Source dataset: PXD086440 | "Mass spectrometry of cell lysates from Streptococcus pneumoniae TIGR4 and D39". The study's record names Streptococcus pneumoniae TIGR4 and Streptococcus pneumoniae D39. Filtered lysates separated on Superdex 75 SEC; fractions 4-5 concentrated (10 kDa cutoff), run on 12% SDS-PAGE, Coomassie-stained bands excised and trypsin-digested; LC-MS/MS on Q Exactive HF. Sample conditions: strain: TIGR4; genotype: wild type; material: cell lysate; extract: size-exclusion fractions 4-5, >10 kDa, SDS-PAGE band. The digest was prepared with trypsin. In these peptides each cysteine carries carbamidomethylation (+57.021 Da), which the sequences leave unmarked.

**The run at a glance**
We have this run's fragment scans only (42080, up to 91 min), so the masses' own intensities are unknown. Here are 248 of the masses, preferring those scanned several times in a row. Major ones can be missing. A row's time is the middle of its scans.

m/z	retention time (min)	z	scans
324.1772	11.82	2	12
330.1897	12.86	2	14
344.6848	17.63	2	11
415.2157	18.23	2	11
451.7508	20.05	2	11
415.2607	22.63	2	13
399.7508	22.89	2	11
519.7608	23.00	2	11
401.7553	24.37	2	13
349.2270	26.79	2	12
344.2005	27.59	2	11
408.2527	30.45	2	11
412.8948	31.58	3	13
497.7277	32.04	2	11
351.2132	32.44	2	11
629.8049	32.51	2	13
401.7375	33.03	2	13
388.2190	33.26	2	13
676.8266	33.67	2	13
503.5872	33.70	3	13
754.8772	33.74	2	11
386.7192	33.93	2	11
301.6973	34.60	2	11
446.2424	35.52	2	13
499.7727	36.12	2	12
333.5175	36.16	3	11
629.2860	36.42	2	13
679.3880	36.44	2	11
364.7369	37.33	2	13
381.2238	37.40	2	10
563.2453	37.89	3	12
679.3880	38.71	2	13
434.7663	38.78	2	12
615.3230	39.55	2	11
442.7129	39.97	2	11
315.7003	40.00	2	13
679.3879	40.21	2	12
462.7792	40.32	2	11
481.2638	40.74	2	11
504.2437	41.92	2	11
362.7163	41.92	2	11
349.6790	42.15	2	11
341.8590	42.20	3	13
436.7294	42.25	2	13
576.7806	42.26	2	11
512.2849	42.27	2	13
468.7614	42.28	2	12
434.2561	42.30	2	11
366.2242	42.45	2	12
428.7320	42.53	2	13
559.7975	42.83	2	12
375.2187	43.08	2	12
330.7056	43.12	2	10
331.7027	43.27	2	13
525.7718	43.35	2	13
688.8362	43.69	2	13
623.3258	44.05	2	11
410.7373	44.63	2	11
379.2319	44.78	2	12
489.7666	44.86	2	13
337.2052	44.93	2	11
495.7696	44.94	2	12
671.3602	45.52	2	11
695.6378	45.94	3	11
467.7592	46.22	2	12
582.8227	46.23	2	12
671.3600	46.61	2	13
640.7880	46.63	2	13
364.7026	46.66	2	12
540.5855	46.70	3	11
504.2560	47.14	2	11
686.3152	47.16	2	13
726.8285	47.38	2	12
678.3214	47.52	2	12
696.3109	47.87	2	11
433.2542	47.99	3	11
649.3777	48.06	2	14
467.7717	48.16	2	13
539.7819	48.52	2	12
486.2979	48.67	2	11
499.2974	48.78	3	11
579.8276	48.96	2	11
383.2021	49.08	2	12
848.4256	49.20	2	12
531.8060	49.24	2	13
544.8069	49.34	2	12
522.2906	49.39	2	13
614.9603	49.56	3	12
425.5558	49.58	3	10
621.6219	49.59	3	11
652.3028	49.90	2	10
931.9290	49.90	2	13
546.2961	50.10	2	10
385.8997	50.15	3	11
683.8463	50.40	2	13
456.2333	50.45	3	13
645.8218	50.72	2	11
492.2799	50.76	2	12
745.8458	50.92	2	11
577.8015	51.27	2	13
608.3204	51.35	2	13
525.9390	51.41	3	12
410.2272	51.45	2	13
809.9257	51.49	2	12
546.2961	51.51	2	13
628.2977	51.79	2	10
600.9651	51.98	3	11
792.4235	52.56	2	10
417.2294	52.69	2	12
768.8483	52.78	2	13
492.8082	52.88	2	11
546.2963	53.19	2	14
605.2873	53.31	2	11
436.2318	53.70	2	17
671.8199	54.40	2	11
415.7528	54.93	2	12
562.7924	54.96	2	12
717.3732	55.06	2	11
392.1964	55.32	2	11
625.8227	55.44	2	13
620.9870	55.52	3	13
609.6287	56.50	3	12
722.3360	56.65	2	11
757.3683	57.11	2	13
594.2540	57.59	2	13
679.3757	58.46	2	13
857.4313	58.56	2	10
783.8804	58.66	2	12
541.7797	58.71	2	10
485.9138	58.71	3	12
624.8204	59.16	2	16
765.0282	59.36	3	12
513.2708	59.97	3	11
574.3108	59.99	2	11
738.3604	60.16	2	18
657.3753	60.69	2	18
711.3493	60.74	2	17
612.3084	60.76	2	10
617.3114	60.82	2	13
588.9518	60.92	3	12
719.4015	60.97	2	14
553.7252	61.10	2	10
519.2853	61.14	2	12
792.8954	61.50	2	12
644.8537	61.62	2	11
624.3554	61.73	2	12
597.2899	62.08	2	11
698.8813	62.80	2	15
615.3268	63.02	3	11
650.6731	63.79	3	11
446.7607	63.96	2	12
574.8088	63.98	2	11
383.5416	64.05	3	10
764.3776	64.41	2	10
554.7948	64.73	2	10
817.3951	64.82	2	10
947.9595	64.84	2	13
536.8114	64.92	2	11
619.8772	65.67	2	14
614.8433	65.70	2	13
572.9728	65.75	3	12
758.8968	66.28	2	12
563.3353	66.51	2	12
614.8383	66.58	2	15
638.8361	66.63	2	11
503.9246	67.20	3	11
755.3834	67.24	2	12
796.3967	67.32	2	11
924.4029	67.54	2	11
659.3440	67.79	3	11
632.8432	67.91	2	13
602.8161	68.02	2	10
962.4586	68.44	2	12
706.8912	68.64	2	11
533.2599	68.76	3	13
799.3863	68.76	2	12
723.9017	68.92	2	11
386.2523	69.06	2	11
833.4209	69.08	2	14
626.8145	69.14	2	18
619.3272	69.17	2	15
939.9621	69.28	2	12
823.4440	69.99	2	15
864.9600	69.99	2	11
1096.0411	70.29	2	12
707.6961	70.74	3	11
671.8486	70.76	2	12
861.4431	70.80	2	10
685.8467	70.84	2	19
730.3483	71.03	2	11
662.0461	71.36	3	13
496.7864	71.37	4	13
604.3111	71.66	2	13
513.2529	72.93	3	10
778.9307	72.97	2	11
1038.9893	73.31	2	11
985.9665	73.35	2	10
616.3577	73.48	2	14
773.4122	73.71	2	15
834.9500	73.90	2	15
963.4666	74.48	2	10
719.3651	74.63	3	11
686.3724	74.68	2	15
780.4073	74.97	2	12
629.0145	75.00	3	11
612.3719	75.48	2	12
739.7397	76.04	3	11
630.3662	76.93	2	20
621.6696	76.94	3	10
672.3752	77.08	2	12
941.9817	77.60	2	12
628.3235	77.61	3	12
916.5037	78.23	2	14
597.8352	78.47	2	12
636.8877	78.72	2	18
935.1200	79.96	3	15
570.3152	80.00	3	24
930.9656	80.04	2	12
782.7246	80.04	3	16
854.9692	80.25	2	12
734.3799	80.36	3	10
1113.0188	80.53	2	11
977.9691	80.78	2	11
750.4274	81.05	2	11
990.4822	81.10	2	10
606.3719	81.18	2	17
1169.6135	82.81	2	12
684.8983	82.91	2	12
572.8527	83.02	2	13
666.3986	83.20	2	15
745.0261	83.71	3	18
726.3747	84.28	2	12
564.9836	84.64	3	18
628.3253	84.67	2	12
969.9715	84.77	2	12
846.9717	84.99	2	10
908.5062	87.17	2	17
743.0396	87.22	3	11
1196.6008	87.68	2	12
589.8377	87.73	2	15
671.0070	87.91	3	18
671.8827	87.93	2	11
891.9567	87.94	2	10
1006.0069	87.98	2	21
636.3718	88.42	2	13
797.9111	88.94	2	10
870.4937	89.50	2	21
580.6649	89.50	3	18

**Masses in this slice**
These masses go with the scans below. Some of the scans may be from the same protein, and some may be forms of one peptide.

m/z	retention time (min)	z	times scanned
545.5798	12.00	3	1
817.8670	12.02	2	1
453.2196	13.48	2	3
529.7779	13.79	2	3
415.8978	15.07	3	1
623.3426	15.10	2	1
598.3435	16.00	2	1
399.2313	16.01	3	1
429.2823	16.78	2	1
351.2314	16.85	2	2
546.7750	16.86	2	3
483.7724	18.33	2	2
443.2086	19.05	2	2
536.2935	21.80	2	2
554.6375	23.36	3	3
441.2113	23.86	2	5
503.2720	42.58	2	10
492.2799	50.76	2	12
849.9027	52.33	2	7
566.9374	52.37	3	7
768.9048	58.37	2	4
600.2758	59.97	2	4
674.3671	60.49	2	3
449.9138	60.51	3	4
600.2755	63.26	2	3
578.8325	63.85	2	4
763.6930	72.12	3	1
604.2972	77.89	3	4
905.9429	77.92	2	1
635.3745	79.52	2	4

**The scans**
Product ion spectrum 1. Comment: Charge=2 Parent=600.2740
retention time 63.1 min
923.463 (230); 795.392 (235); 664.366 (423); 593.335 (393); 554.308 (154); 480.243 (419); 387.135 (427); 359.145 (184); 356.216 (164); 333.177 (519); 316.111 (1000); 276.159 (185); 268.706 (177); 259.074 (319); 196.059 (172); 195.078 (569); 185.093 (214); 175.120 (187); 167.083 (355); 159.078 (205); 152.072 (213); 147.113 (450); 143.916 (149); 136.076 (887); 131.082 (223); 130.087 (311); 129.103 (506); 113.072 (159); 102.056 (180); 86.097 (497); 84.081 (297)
Ranked matches:
1) EM[+15.9949]GAMALFGEK	0.99
Interpreted peaks: 84.081 K-17 immonium; 86.097 L/I immonium; 102.056 a1; 129.103 y1-18; 130.087 y1-17; 147.113 y1; 259.074 b2-18; 276.159 y2; 333.177 y3; 387.135 b4-18; 480.243 y4; 593.335 y5; 664.366 y6; 795.392 y7; 923.463 y9

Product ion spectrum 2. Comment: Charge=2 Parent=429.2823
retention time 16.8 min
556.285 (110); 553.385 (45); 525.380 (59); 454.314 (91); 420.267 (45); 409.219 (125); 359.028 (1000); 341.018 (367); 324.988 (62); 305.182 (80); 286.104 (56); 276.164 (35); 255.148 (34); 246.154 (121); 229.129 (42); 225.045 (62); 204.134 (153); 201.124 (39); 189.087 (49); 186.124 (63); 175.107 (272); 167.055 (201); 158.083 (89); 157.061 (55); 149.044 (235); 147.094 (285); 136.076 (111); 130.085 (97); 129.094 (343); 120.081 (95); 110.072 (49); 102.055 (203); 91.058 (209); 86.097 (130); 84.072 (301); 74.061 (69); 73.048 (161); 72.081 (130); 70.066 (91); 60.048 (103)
Ranked matches:
1) RILAVTGK	0.90
Interpreted peaks: 72.081 V immonium; 74.061 T immonium; 86.097 L/I immonium; 130.085 y1-17; 186.124 y2-18; 204.134 y2; 305.182 y3; 454.314 b4; 553.385 b5

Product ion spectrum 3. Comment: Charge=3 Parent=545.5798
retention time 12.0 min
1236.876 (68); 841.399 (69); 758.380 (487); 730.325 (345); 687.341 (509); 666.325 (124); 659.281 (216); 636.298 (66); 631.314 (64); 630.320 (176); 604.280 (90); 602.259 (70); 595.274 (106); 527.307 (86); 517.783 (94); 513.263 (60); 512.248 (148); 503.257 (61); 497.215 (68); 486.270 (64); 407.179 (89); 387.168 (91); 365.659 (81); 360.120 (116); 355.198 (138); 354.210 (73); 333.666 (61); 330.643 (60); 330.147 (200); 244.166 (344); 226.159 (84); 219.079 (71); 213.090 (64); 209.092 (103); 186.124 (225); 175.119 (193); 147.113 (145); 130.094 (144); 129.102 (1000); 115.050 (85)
Ranked matches:
1) GGGKPDM[+15.9949]AM[+15.9949]AGGSNQPK	0.99
Interpreted peaks: 115.050 b2; 129.102 y1-18; 147.113 y1; 186.124 int(GK); 219.079 int(M[+15.9949]A); 244.166 y2; 330.147 b7^2; 355.198 y3-17; 360.120 int(PDM[+15.9949]); 365.659 b8^2; 486.270 y4; 512.248 b6; 630.320 y6; 659.281 b7; 666.325 b8-64; 687.341 y7; 730.325 b8; 758.380 y8

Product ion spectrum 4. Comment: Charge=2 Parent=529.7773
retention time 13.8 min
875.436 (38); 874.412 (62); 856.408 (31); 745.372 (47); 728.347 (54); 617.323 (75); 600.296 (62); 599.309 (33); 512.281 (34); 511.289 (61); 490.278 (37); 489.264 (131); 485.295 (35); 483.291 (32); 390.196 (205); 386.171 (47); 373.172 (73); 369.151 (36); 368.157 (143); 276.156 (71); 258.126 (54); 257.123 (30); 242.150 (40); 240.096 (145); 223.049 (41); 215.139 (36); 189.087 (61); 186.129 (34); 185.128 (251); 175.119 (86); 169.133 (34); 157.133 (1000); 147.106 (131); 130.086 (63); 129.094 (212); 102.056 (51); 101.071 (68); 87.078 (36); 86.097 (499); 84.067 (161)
Ranked matches:
1) AIEQQVNEK	0.99
Interpreted peaks: 86.097 L/I immonium; 101.071 Q immonium; 102.056 E immonium; 130.086 y1-17; 157.133 a2; 185.128 b2; 186.129 b2 iso1; 257.123 int(QQ); 276.156 y2; 373.172 y3-17; 390.196 y3; 489.264 y4; 599.309 y5-18; 600.296 y5-17; 617.323 y5; 728.347 y6-17; 745.372 y6; 856.408 y7-18; 874.412 y7

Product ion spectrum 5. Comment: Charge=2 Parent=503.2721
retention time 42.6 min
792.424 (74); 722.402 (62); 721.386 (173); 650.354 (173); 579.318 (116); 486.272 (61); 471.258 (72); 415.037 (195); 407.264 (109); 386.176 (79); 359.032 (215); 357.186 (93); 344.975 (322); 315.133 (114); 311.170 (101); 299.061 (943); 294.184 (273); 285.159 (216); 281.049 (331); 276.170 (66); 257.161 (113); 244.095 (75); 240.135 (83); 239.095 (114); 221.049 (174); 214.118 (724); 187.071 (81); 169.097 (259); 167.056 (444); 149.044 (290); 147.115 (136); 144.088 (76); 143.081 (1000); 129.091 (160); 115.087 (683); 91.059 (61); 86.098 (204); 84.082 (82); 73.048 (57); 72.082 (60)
Ranked matches:
1) AAAAAAGDIFK	0.99
Interpreted peaks: 84.082 K-17 immonium; 86.098 L/I immonium; 115.087 a2; 143.081 b2; 147.115 y1; 214.118 b3; 244.095 int(AGD); 257.161 a4; 276.170 y2-18; 285.159 b4; 294.184 y2; 315.133 int(AAGD); 407.264 y3; 579.318 y5; 650.354 y6; 721.386 y7; 792.424 y8

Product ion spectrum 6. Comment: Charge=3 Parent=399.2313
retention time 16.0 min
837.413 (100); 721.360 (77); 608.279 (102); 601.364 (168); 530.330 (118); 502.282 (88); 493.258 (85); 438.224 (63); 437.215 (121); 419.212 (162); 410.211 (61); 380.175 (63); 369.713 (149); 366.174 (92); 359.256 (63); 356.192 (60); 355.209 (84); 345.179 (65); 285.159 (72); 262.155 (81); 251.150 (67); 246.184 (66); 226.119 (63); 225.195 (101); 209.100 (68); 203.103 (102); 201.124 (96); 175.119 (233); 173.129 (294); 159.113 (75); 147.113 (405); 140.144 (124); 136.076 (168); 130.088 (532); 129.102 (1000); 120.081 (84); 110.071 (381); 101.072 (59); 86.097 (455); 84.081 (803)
Ranked matches:
1) TKDLHAGNLVK	0.99
Interpreted peaks: 84.081 K-17 immonium; 86.097 L/I immonium; 110.071 H immonium; 129.102 y1-18; 130.088 y1-17; 147.113 y1; 246.184 y2; 345.179 b3; 356.192 int(AGNL); 366.174 int(DLH); 369.713 y7^2; 410.211 b8-18^2; 419.212 b8^2; 437.215 int(DLHA); 530.330 y5; 601.364 y6; 837.413 b8

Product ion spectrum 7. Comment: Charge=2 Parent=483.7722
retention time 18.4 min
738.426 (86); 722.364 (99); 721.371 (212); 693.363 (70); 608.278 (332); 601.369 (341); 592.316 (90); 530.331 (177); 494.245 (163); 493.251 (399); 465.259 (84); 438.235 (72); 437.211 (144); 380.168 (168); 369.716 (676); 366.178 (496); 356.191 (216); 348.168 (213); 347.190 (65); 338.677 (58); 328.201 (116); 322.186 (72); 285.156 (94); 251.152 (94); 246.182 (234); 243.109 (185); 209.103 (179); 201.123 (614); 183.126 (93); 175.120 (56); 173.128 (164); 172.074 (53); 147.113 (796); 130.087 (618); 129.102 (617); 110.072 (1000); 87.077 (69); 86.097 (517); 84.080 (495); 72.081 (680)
Against scan 6, this peptide measures about 229.14 Da lighter. The peaks in common include scan 6's y1, y2, y5, y6 and y7^2. Moved by the same mass: scan 6's b8 to 608.278 (b6 here).
Ranked matches:
1) DLHAGNLVK	0.99
Interpreted peaks: 72.081 V immonium; 84.080 K-17 immonium; 86.097 L/I immonium; 110.072 H immonium; 129.102 y1-18; 130.087 y1-17; 147.113 y1; 172.074 int(GN); 201.123 a2; 209.103 int(HA); 243.109 int(AGN); 246.182 y2; 251.152 int(LH); 285.156 int(GNL); 322.186 int(LHA); 348.168 b3-18; 356.191 int(AGNL); 366.178 b3; 369.716 y7^2; 380.168 int(HAGN); 437.211 b4; 494.245 b5; 530.331 y5; 601.369 y6; 608.278 b6; 721.371 b7; 738.426 y7

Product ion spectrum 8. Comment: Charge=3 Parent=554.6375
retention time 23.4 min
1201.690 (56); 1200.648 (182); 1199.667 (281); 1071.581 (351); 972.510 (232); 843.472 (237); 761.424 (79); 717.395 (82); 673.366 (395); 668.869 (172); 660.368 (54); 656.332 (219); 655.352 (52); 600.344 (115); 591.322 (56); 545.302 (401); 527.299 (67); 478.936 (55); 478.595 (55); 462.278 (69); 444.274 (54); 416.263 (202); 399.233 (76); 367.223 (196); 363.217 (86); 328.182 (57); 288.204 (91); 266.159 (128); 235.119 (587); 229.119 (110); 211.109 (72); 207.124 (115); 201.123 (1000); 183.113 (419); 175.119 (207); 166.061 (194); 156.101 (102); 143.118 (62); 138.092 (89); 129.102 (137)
Ranked matches:
1) EVPHKVEGLQEQLR	0.99
Interpreted peaks: 175.119 y1; 201.123 a2; 207.124 int(PH-28); 211.109 b2-18; 229.119 b2; 235.119 int(PH); 266.159 int(HK); 288.204 y2; 328.182 y5-18^2; 363.217 int(PHK); 399.233 y3-17; 416.263 y3; 527.299 y4-18; 545.302 y4; 591.322 b5; 600.344 y10^2; 655.352 y5-18; 656.332 y5-17; 660.368 y11-17^2; 668.869 y11^2; 673.366 y5; 717.395 y12^2; 843.472 y7; 972.510 y8; 1071.581 y9; 1199.667 y10

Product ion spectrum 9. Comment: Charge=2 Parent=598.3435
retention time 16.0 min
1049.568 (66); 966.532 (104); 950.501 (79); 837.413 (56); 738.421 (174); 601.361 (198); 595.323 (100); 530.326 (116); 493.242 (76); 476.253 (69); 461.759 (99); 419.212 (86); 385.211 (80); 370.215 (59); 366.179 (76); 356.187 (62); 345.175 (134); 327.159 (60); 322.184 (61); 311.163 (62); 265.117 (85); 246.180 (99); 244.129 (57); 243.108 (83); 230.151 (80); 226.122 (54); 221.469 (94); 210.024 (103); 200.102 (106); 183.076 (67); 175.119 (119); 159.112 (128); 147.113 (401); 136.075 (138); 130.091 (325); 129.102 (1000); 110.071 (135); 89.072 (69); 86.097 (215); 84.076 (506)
Same neutral mass as scan 6, at another charge and at about the same time. The peaks in common include scan 6's b3, b8, b8^2, y1, y2, y5 and y6.
Ranked matches:
1) TKDLHAGNLVK	0.99
Interpreted peaks: 86.097 L/I immonium; 110.071 H immonium; 129.102 y1-18; 147.113 y1; 230.151 b2; 243.108 int(AGN); 246.180 y2; 322.184 int(LHA); 345.175 b3; 419.212 b8^2; 530.326 y5; 595.323 b5; 601.361 y6; 738.421 y7; 837.413 b8; 950.501 b9; 966.532 y9; 1049.568 b10

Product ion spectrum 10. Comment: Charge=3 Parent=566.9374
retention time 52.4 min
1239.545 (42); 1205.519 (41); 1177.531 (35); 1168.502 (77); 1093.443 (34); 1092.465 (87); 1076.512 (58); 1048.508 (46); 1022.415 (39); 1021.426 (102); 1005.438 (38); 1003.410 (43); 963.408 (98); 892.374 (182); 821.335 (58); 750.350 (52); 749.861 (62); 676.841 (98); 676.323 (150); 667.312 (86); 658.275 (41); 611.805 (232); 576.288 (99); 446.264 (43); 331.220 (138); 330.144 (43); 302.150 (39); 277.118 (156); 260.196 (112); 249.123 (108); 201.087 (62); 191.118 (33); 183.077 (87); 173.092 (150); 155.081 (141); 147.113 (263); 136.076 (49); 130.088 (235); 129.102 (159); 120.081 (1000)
Ranked matches:
1) EAFEAYREQEDALK	0.99
Interpreted peaks: 120.081 F immonium; 129.102 y1-18; 130.088 y1-17; 136.076 Y immonium; 147.113 y1; 173.092 a2; 183.077 b2-18; 201.087 b2; 249.123 int(FE-28); 260.196 y2; 277.118 int(FE); 330.144 b3-18; 446.264 y4; 576.288 y9^2; 611.805 y10^2; 676.323 y11^2; 749.861 y12^2

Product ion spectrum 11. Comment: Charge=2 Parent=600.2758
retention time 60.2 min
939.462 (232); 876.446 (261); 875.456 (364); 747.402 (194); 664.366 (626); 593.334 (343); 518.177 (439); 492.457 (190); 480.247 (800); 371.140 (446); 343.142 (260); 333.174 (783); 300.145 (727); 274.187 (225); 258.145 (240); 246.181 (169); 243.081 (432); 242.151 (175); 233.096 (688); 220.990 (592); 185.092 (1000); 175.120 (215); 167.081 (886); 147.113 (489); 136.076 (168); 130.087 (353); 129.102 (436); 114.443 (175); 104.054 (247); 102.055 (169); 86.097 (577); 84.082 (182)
The same precursor as scan 1, but 3 min earlier. A modification may sit on another residue here, which would move the fragments between the two sites. The peaks in common include scan 1's y1, y3, y4, y5 and y6.
Ranked matches:
1) EMGAM[+15.9949]ALFGEK	0.99
Interpreted peaks: 84.082 K-17 immonium; 86.097 L/I immonium; 102.055 a1; 104.054 M immonium; 129.102 y1-18; 130.087 y1-17; 147.113 y1; 233.096 a2; 243.081 b2-18; 258.145 y2-18; 333.174 y3; 371.140 b4-18; 480.247 y4; 518.177 b5-18; 593.334 y5; 664.366 y6; 747.402 y7-64; 939.462 y9

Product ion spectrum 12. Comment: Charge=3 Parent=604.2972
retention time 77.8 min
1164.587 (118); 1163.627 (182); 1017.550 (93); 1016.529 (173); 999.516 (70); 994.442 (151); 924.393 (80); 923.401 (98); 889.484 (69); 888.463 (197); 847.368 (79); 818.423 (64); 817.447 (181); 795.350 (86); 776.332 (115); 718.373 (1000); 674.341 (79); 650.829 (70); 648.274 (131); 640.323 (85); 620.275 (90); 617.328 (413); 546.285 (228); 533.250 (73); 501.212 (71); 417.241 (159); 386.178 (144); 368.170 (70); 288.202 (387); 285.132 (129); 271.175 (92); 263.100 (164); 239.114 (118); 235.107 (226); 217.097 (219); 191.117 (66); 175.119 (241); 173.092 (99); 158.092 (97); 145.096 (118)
Ranked matches:
1) FDFTHFQAVTAEELR	0.99
Interpreted peaks: 145.096 int(TA-28); 158.092 y1-17; 173.092 int(TA); 175.119 y1; 235.107 a2; 239.114 int(TH); 263.100 b2; 271.175 y2-17; 285.132 int(HF); 288.202 y2; 368.170 int(FTH-18); 386.178 int(FTH); 417.241 y3; 533.250 int(FTHF); 546.285 y4; 617.328 y5; 648.274 b5; 650.829 y11^2; 718.373 y6; 795.350 b6; 817.447 y7; 888.463 y8; 923.401 b7; 994.442 b8; 999.516 y9-17; 1016.529 y9; 1163.627 y10

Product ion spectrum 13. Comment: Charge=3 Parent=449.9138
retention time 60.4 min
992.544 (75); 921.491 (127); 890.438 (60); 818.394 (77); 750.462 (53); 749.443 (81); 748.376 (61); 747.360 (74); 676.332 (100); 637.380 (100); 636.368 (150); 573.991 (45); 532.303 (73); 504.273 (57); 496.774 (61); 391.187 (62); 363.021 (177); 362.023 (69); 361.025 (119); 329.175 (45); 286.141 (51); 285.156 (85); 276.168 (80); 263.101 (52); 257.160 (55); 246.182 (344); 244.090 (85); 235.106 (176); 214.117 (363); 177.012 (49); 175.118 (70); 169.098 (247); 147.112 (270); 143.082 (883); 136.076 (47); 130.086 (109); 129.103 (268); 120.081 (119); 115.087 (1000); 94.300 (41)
Compared with scan 5, this peptide measures about 342.19 Da heavier. Shared peaks include scan 5's b2, b3, b4 and y1. Shifted by that mass: that scan's y2 to 636.368 (y5 here), y3 to 749.443 (y6 here), y5 to 921.491 (y8 here), y6 to 992.544 (y9 here).
Ranked matches:
1) AAAAAAGDIFKDVK	0.99
Interpreted peaks: 115.087 a2; 120.081 F immonium; 129.103 y1-18; 130.086 y1-17; 143.082 b2; 147.112 y1; 214.117 b3; 246.182 y2; 257.160 a4; 276.168 int(FK); 285.156 b4; 286.141 int(GDI); 496.774 y9^2; 532.303 y10^2; 636.368 y5; 749.443 y6; 921.491 y8; 992.544 y9

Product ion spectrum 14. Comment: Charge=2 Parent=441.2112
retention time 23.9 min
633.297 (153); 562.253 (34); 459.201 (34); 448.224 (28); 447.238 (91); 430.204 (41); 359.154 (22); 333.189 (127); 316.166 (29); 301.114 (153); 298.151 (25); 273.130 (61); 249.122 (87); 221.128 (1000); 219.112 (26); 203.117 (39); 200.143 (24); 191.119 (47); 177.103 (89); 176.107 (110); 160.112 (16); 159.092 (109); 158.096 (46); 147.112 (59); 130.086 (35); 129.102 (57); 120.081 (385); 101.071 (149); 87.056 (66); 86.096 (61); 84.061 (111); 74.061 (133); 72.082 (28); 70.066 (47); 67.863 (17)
Ranked matches:
1) TFADNWK	0.99
Interpreted peaks: 74.061 a1; 87.056 N immonium; 120.081 F immonium; 129.102 y1-18; 130.086 y1-17; 147.112 y1; 159.092 W immonium; 191.119 int(FA-28); 219.112 int(FA); 221.128 a2; 249.122 b2; 301.114 int(ADN); 316.166 y2-17; 333.189 y2; 430.204 y3-17; 447.238 y3; 562.253 y4; 633.297 y5

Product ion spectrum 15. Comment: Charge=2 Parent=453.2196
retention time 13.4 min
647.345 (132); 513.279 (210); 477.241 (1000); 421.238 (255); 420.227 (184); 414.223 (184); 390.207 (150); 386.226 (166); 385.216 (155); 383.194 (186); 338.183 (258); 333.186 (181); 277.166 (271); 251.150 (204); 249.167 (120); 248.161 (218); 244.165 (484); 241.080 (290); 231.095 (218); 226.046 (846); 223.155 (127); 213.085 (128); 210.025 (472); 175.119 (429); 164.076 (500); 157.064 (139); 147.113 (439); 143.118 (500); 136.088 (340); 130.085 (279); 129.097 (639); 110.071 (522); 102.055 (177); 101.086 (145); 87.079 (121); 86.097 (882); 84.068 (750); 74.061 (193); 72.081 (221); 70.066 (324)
Ranked matches:
1) EEGIGSGTR	0.99
Interpreted peaks: 74.061 T immonium; 86.097 L/I immonium; 102.055 a1; 175.119 y1; 231.095 a2; 241.080 b2-18; 333.186 y3; 420.227 y4; 477.241 y5; 647.345 y7

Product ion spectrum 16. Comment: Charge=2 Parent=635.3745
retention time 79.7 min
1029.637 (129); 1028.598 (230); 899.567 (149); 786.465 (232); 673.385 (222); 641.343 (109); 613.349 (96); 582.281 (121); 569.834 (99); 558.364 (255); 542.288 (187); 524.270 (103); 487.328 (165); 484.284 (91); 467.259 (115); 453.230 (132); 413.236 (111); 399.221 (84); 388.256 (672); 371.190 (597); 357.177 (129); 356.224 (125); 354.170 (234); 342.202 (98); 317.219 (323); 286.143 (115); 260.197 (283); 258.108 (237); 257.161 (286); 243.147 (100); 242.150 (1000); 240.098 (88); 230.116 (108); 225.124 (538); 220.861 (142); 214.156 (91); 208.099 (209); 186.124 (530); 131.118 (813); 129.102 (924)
Ranked matches:
1) IQELLDAVAGKL	0.99
Interpreted peaks: 186.124 int(GK); 214.156 a2; 225.124 b2-17; 230.116 int(QE-28); 240.098 int(QE-18); 242.150 b2; 257.161 int(AGK); 258.108 int(QE); 260.197 y2; 317.219 y3; 342.202 int(LLD); 354.170 b3-17; 357.177 int(DAVA); 371.190 b3; 388.256 y4; 399.221 int(LDAV); 467.259 b4-17; 484.284 b4; 487.328 y5; 558.364 y6; 569.834 b11^2; 673.385 y7; 786.465 y8; 899.567 y9; 1028.598 y10

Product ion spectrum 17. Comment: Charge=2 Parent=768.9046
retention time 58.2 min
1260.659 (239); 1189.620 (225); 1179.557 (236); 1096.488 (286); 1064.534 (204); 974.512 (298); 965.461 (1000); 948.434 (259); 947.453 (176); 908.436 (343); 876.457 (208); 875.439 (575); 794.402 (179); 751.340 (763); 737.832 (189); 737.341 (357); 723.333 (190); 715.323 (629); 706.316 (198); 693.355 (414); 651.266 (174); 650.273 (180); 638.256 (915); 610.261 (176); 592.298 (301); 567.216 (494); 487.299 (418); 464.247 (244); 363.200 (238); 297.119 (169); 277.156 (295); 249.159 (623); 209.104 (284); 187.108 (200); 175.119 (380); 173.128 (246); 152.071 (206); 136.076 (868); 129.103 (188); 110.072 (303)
Ranked matches:
1) YIASQVSVSDAGALR	0.90
Interpreted peaks: 136.076 Y immonium; 175.119 y1; 249.159 a2; 277.156 b2; 487.299 y5; 1189.620 y12; 1260.659 y13

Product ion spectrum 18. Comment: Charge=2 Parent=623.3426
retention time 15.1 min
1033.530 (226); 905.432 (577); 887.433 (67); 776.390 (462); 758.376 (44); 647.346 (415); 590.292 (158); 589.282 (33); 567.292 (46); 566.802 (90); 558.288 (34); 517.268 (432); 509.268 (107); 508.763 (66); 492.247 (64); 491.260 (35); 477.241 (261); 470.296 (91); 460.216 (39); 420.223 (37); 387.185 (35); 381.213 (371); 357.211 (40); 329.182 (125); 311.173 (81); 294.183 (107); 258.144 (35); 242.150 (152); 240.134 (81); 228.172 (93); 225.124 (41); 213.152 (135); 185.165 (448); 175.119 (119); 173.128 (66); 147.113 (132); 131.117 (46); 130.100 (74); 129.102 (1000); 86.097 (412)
Relative to scan 15, the neutral mass is about 340.25 Da heavier. Recurring here: scan 15's y1, y4, y5 and y7.
Ranked matches:
1) IVKEEGIGSGTR	0.99
Interpreted peaks: 86.097 L/I immonium; 175.119 y1; 185.165 a2; 228.172 int(VK); 240.134 int(KE-18); 258.144 int(KE); 357.211 int(VKE); 387.185 int(KEE); 420.223 y4; 460.216 y5-17; 470.296 b4; 477.241 y5; 517.268 y10^2; 558.288 y11-17^2; 566.802 y11^2; 647.346 y7; 758.376 y8-18; 776.390 y8; 905.432 y9; 1033.530 y10

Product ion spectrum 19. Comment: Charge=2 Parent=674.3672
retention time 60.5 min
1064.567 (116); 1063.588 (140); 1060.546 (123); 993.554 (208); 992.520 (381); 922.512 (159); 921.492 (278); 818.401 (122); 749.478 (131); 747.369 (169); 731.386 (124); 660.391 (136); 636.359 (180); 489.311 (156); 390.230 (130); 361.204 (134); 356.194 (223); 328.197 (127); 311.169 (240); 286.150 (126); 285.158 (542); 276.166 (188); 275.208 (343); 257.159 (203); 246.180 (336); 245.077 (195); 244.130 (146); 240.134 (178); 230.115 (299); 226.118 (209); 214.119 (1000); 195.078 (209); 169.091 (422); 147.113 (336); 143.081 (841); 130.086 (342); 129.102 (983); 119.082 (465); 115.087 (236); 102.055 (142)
The same neutral mass as scan 13, in a different charge state and at about the same time. Recurring here: that scan's b2, b3, b4, y1, y2, y5 and y8.
Ranked matches:
1) AAAAAAGDIFKDVK	0.99
Interpreted peaks: 115.087 a2; 129.102 y1-18; 130.086 y1-17; 143.081 b2; 147.113 y1; 214.119 b3; 244.130 int(KD); 246.180 y2; 257.159 a4; 285.158 b4; 328.197 a5; 356.194 b5; 361.204 y3; 489.311 y4; 636.359 y5; 921.492 y8; 1063.588 y10

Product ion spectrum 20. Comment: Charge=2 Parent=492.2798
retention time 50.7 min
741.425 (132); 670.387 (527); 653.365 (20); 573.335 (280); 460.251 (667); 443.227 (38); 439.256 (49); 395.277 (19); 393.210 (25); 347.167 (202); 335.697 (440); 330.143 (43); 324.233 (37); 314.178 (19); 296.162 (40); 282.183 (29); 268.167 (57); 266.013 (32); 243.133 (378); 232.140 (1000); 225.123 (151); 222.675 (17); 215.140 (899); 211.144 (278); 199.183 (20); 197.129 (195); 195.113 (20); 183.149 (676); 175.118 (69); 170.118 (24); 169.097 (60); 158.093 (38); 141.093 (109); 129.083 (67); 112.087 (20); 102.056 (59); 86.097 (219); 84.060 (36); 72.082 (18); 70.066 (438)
Ranked matches:
1) ELAPIIDGR	0.99
Interpreted peaks: 70.066 P immonium; 86.097 L/I immonium; 102.056 a1; 112.087 R-17 immonium; 158.093 y1-17; 169.097 int(AP); 175.118 y1; 183.149 int(PI-28); 211.144 int(PI); 215.140 a2; 225.123 b2-18; 232.140 y2; 243.133 b2; 282.183 int(LAP); 296.162 b3-18; 330.143 y3-17; 335.697 y6^2; 347.167 y3; 393.210 b4-18; 439.256 int(PIID); 443.227 y4-17; 460.251 y4; 573.335 y5; 653.365 y6-17; 670.387 y6; 741.425 y7

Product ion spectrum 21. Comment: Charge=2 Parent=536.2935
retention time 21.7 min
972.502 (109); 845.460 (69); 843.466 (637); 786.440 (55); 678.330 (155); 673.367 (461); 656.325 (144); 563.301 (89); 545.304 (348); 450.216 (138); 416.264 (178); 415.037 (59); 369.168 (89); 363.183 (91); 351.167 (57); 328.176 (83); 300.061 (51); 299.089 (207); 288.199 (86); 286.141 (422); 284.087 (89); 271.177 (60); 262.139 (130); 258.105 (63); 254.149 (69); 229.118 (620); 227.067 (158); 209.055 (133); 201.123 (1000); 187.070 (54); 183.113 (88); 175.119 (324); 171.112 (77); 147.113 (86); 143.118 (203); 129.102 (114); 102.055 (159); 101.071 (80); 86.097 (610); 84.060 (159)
Relative to scan 8, this peptide measures about 590.32 Da lighter. Recurring here: scan 8's y1, y2, y3, y4, y5, y7 and y8.
Ranked matches:
1) VEGLQEQLR	0.99
Interpreted peaks: 86.097 L/I immonium; 101.071 Q immonium; 102.055 E immonium; 143.118 int(GL-28); 171.112 int(GL); 175.119 y1; 187.070 int(EG); 201.123 a2; 229.118 b2; 271.177 y2-17; 286.141 b3; 288.199 y2; 328.176 y5-18^2; 416.264 y3; 545.304 y4; 656.325 b6; 673.367 y5; 786.440 y6; 843.466 y7; 972.502 y8

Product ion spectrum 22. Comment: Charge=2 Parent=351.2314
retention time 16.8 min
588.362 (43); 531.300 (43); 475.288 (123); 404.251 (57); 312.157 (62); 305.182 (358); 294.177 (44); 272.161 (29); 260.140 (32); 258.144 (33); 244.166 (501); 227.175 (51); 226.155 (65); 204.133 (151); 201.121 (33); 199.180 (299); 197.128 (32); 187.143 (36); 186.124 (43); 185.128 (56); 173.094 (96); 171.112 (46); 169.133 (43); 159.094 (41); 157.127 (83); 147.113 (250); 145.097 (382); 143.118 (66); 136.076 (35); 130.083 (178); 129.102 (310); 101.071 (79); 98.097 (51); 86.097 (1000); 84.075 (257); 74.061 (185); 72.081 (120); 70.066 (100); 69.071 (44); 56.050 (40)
Ranked matches:
1) ILAVTGK	0.95
Interpreted peaks: 72.081 V immonium; 74.061 T immonium; 86.097 L/I immonium; 129.102 y1-18; 143.118 int(AV-28); 147.113 y1; 171.112 int(AV); 185.128 int(LA); 186.124 y2-18; 199.180 a2; 201.121 int(VT); 204.133 y2; 227.175 b2; 258.144 int(VTG); 272.161 int(AVT); 305.182 y3; 404.251 y4; 475.288 y5; 588.362 y6

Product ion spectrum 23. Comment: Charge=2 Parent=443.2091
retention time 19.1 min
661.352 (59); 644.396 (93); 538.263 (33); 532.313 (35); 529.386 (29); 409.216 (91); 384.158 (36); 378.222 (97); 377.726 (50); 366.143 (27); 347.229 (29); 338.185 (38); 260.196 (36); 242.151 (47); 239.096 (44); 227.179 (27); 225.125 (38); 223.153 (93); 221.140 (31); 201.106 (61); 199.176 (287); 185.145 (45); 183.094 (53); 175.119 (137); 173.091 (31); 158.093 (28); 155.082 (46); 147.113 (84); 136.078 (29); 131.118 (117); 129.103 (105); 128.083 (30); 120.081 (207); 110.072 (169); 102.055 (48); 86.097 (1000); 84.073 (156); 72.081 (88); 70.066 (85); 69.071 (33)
Ranked matches:
1) EAFEAYR	0.95
Interpreted peaks: 102.055 a1; 120.081 F immonium; 136.078 Y immonium; 158.093 y1-17; 173.091 a2; 175.119 y1; 338.185 y2; 409.216 y3; 538.263 y4

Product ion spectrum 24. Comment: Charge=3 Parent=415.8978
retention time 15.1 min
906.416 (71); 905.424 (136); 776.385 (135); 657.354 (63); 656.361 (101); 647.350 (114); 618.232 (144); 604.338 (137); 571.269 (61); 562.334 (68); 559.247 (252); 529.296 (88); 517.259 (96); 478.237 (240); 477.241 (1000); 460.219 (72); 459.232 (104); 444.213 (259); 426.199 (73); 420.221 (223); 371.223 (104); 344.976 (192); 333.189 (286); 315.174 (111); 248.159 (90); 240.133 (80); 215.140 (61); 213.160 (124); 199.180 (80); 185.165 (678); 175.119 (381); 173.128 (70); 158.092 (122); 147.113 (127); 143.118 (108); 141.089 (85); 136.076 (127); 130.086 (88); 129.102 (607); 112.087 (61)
Same neutral mass as scan 18, at another charge and at about the same time. The peaks in common include scan 18's y1, y4, y5, y7, y8, y9 and y10^2.
Ranked matches:
1) IVKEEGIGSGTR	0.99
Interpreted peaks: 112.087 R-17 immonium; 158.092 y1-17; 175.119 y1; 185.165 a2; 213.160 b2; 315.174 y3-18; 333.189 y3; 420.221 y4; 444.213 y9-18^2; 459.232 y5-18; 460.219 y5-17; 477.241 y5; 517.259 y10^2; 647.350 y7; 656.361 b6; 776.385 y8; 905.424 y9

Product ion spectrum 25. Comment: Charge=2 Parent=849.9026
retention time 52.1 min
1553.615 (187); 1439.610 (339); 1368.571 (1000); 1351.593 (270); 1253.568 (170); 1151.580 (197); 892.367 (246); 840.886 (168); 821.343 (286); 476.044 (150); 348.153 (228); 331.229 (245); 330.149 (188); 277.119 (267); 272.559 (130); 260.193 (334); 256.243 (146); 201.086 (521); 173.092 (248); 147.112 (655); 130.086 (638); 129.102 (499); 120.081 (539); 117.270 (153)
Same neutral mass as scan 10, in a different charge state and at about the same time. Recurring here: scan 10's b2, y1 and y2.
Ranked matches:
1) EAFEAYREQEDALK	0.99
Interpreted peaks: 120.081 F immonium; 129.102 y1-18; 130.086 y1-17; 147.112 y1; 173.092 a2; 201.086 b2; 260.193 y2; 277.119 int(FE); 330.149 b3-18; 331.229 y3; 348.153 b3; 840.886 parent-18^2; 1151.580 y9; 1253.568 b10; 1368.571 b11; 1439.610 b12

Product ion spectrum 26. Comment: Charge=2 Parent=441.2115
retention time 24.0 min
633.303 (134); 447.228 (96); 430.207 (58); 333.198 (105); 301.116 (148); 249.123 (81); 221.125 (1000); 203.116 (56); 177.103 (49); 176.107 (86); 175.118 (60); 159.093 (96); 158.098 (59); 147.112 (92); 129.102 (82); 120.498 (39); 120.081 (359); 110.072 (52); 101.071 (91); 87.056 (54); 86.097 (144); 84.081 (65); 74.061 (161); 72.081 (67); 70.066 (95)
Same precursor as scan 14 and at about the same time. The peaks in common include scan 14's b2, y1, y2, y3 and y5.
Ranked matches:
1) TFADNWK	0.95
Interpreted peaks: 74.061 a1; 84.081 K-17 immonium; 87.056 N immonium; 120.081 F immonium; 129.102 y1-18; 147.112 y1; 159.093 W immonium; 221.125 a2; 249.123 b2; 301.116 int(ADN); 333.198 y2; 430.207 y3-17; 447.228 y3; 633.303 y5

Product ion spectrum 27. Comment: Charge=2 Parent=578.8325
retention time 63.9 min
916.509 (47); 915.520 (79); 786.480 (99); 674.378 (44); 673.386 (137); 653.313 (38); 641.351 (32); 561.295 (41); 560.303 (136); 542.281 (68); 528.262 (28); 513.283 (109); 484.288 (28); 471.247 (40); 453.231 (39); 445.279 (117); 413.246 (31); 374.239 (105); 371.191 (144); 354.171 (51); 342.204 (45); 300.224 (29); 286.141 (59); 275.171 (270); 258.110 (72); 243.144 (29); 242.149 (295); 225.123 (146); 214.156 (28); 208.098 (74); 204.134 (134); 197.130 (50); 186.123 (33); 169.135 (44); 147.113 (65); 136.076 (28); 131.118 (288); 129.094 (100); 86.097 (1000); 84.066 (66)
Against scan 16, the neutral mass is about 113.08 Da lighter. The peaks in common include that scan's b2 and b3. Shifted by that mass: that scan's y2 to 147.113 (y1 here), y3 to 204.134 (y2 here), y4 to 275.171 (y3 here), y5 to 374.239 (y4 here), y6 to 445.279 (y5 here).
Ranked matches:
1) IQELLDAVAGK	0.99
Interpreted peaks: 86.097 L/I immonium; 147.113 y1; 186.123 y2-18; 204.134 y2; 214.156 a2; 225.123 b2-17; 242.149 b2; 258.110 int(QE); 275.171 y3; 286.141 int(DAV); 342.204 int(LLD); 371.191 b3; 374.239 y4; 445.279 y5; 471.247 int(ELLD); 513.283 y10-18^2; 560.303 y6; 673.386 y7; 915.520 y9

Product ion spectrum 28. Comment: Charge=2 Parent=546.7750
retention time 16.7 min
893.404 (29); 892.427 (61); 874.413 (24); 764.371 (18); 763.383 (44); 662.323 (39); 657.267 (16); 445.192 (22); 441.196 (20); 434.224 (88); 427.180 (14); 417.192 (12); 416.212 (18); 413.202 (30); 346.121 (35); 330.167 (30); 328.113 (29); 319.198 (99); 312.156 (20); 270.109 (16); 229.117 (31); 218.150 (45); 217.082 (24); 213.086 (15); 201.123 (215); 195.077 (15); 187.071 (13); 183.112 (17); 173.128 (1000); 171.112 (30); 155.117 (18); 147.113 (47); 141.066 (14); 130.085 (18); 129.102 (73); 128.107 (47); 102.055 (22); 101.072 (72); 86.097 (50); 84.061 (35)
Ranked matches:
1) TVETDIDTAK	0.99
Interpreted peaks: 86.097 L/I immonium; 102.055 E immonium; 129.102 y1-18; 130.085 y1-17; 147.113 y1; 173.128 a2; 183.112 b2-18; 201.123 b2; 217.082 int(TD); 218.150 y2; 229.117 int(VE); 312.156 b3-18; 319.198 y3; 330.167 b3; 413.202 b4-18; 416.212 y4-18; 434.224 y4; 445.192 int(VETD); 763.383 y7; 874.413 y8-18; 892.427 y8

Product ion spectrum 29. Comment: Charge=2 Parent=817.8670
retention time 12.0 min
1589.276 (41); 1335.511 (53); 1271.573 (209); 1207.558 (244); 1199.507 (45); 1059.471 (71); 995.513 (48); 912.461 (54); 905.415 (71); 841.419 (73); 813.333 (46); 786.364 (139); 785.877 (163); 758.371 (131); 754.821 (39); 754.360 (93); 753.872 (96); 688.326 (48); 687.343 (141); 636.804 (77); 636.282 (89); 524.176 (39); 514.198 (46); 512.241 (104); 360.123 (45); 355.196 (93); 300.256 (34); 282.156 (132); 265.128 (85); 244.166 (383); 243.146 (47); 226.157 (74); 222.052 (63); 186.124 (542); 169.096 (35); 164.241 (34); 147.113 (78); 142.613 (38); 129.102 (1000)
Same neutral mass as scan 3, in a different charge state and at about the same time. Recurring here: scan 3's b6, y1, y2, y7 and y8.
Ranked matches:
1) GGGKPDM[+15.9949]AM[+15.9949]AGGSNQPK	0.90
Interpreted peaks: 129.102 y1-18; 147.113 y1; 226.157 y2-18; 243.146 int(GGK); 244.166 y2; 282.156 b4-18; 355.196 y3-17; 360.123 int(PDM[+15.9949]); 512.241 b6; 687.343 y7; 758.371 y8; 841.419 y9-64; 905.415 y9; 1199.507 b14-64; 1271.573 y13-64

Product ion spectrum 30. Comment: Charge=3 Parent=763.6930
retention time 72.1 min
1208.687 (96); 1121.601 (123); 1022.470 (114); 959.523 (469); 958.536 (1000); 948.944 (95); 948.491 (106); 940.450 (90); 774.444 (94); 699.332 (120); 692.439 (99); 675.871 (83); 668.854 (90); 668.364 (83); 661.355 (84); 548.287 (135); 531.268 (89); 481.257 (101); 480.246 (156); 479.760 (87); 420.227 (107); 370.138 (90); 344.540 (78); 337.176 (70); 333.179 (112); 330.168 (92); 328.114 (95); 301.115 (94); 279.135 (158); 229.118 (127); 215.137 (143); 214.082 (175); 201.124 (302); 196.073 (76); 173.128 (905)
Ranked matches:
1) TVETDIDTAKEM[+15.9949]GAM[+15.9949]ALFGEK	0.60
Interpreted peaks: 173.128 a2; 201.124 b2; 330.168 b3; 333.179 y3; 480.246 y4; 699.332 y13-17^2

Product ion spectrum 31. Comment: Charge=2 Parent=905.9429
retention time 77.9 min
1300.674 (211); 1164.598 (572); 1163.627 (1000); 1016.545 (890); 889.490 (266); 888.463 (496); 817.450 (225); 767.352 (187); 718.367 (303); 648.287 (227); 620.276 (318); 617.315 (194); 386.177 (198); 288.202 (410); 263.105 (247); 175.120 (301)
The same neutral mass as scan 12, at another charge and at about the same time. The peaks in common include that scan's y1, y2, y5, y6, y7, y8, y9 and y10.
Ranked matches:
1) FDFTHFQAVTAEELR	0.99
Interpreted peaks: 175.120 y1; 263.105 b2; 288.202 y2; 617.315 y5; 648.287 b5; 718.367 y6; 817.450 y7; 888.463 y8; 1016.545 y9; 1163.627 y10; 1300.674 y11

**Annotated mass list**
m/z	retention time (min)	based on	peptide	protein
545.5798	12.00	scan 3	GGGKPDM[+15.9949]AM[+15.9949]AGGSNQPK	alaS
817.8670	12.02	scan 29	GGGKPDM[+15.9949]AM[+15.9949]AGGSNQPK	alaS
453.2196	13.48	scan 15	EEGIGSGTR	alaS
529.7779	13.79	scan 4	AIEQQVNEK	alaS
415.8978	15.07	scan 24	IVKEEGIGSGTR	alaS
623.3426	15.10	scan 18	IVKEEGIGSGTR	alaS
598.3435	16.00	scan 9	TKDLHAGNLVK	alaS
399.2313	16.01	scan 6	TKDLHAGNLVK	alaS
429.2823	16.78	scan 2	RILAVTGK	alaS
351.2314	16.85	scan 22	ILAVTGK	alaS
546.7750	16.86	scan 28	TVETDIDTAK	alaS
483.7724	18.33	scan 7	DLHAGNLVK	alaS
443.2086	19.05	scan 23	EAFEAYR	alaS
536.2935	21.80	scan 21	VEGLQEQLR	alaS
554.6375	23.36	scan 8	EVPHKVEGLQEQLR	alaS
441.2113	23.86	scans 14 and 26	TFADNWK	alaS
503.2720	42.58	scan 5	AAAAAAGDIFK	alaS
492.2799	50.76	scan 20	ELAPIIDGR	alaS
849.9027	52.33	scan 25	EAFEAYREQEDALK	alaS
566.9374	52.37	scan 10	EAFEAYREQEDALK	alaS
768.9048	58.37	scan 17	YIASQVSVSDAGALR	alaS
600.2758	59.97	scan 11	EMGAM[+15.9949]ALFGEK	alaS
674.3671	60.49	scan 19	AAAAAAGDIFKDVK	alaS
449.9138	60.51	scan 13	AAAAAAGDIFKDVK	alaS
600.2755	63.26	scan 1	EM[+15.9949]GAMALFGEK	alaS
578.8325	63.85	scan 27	IQELLDAVAGK	alaS
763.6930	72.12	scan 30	TVETDIDTAKEM[+15.9949]GAM[+15.9949]ALFGEK (uncertain)	alaS, if the peptide is right
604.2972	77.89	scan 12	FDFTHFQAVTAEELR	alaS
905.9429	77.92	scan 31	FDFTHFQAVTAEELR	alaS
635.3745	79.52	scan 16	IQELLDAVAGKL	alaS

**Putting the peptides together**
- Scans 1, 2, 3, 4, 5, 6, 7, 8, 9, 10, 11, 12, 13, 14, 15, 16, 17, 18, 19, 20, 21, 22, 23, 24, 25, 26, 27, 28, 29 and 31: 22 peptides of Alanine--tRNA ligase (alaS, Q04JW5). These scans cover residues 599-622, 631-651, 685-718, 731-744, 757-770, 777-798 and 824-872 of its 872 residues. Scan 30 may belong here too.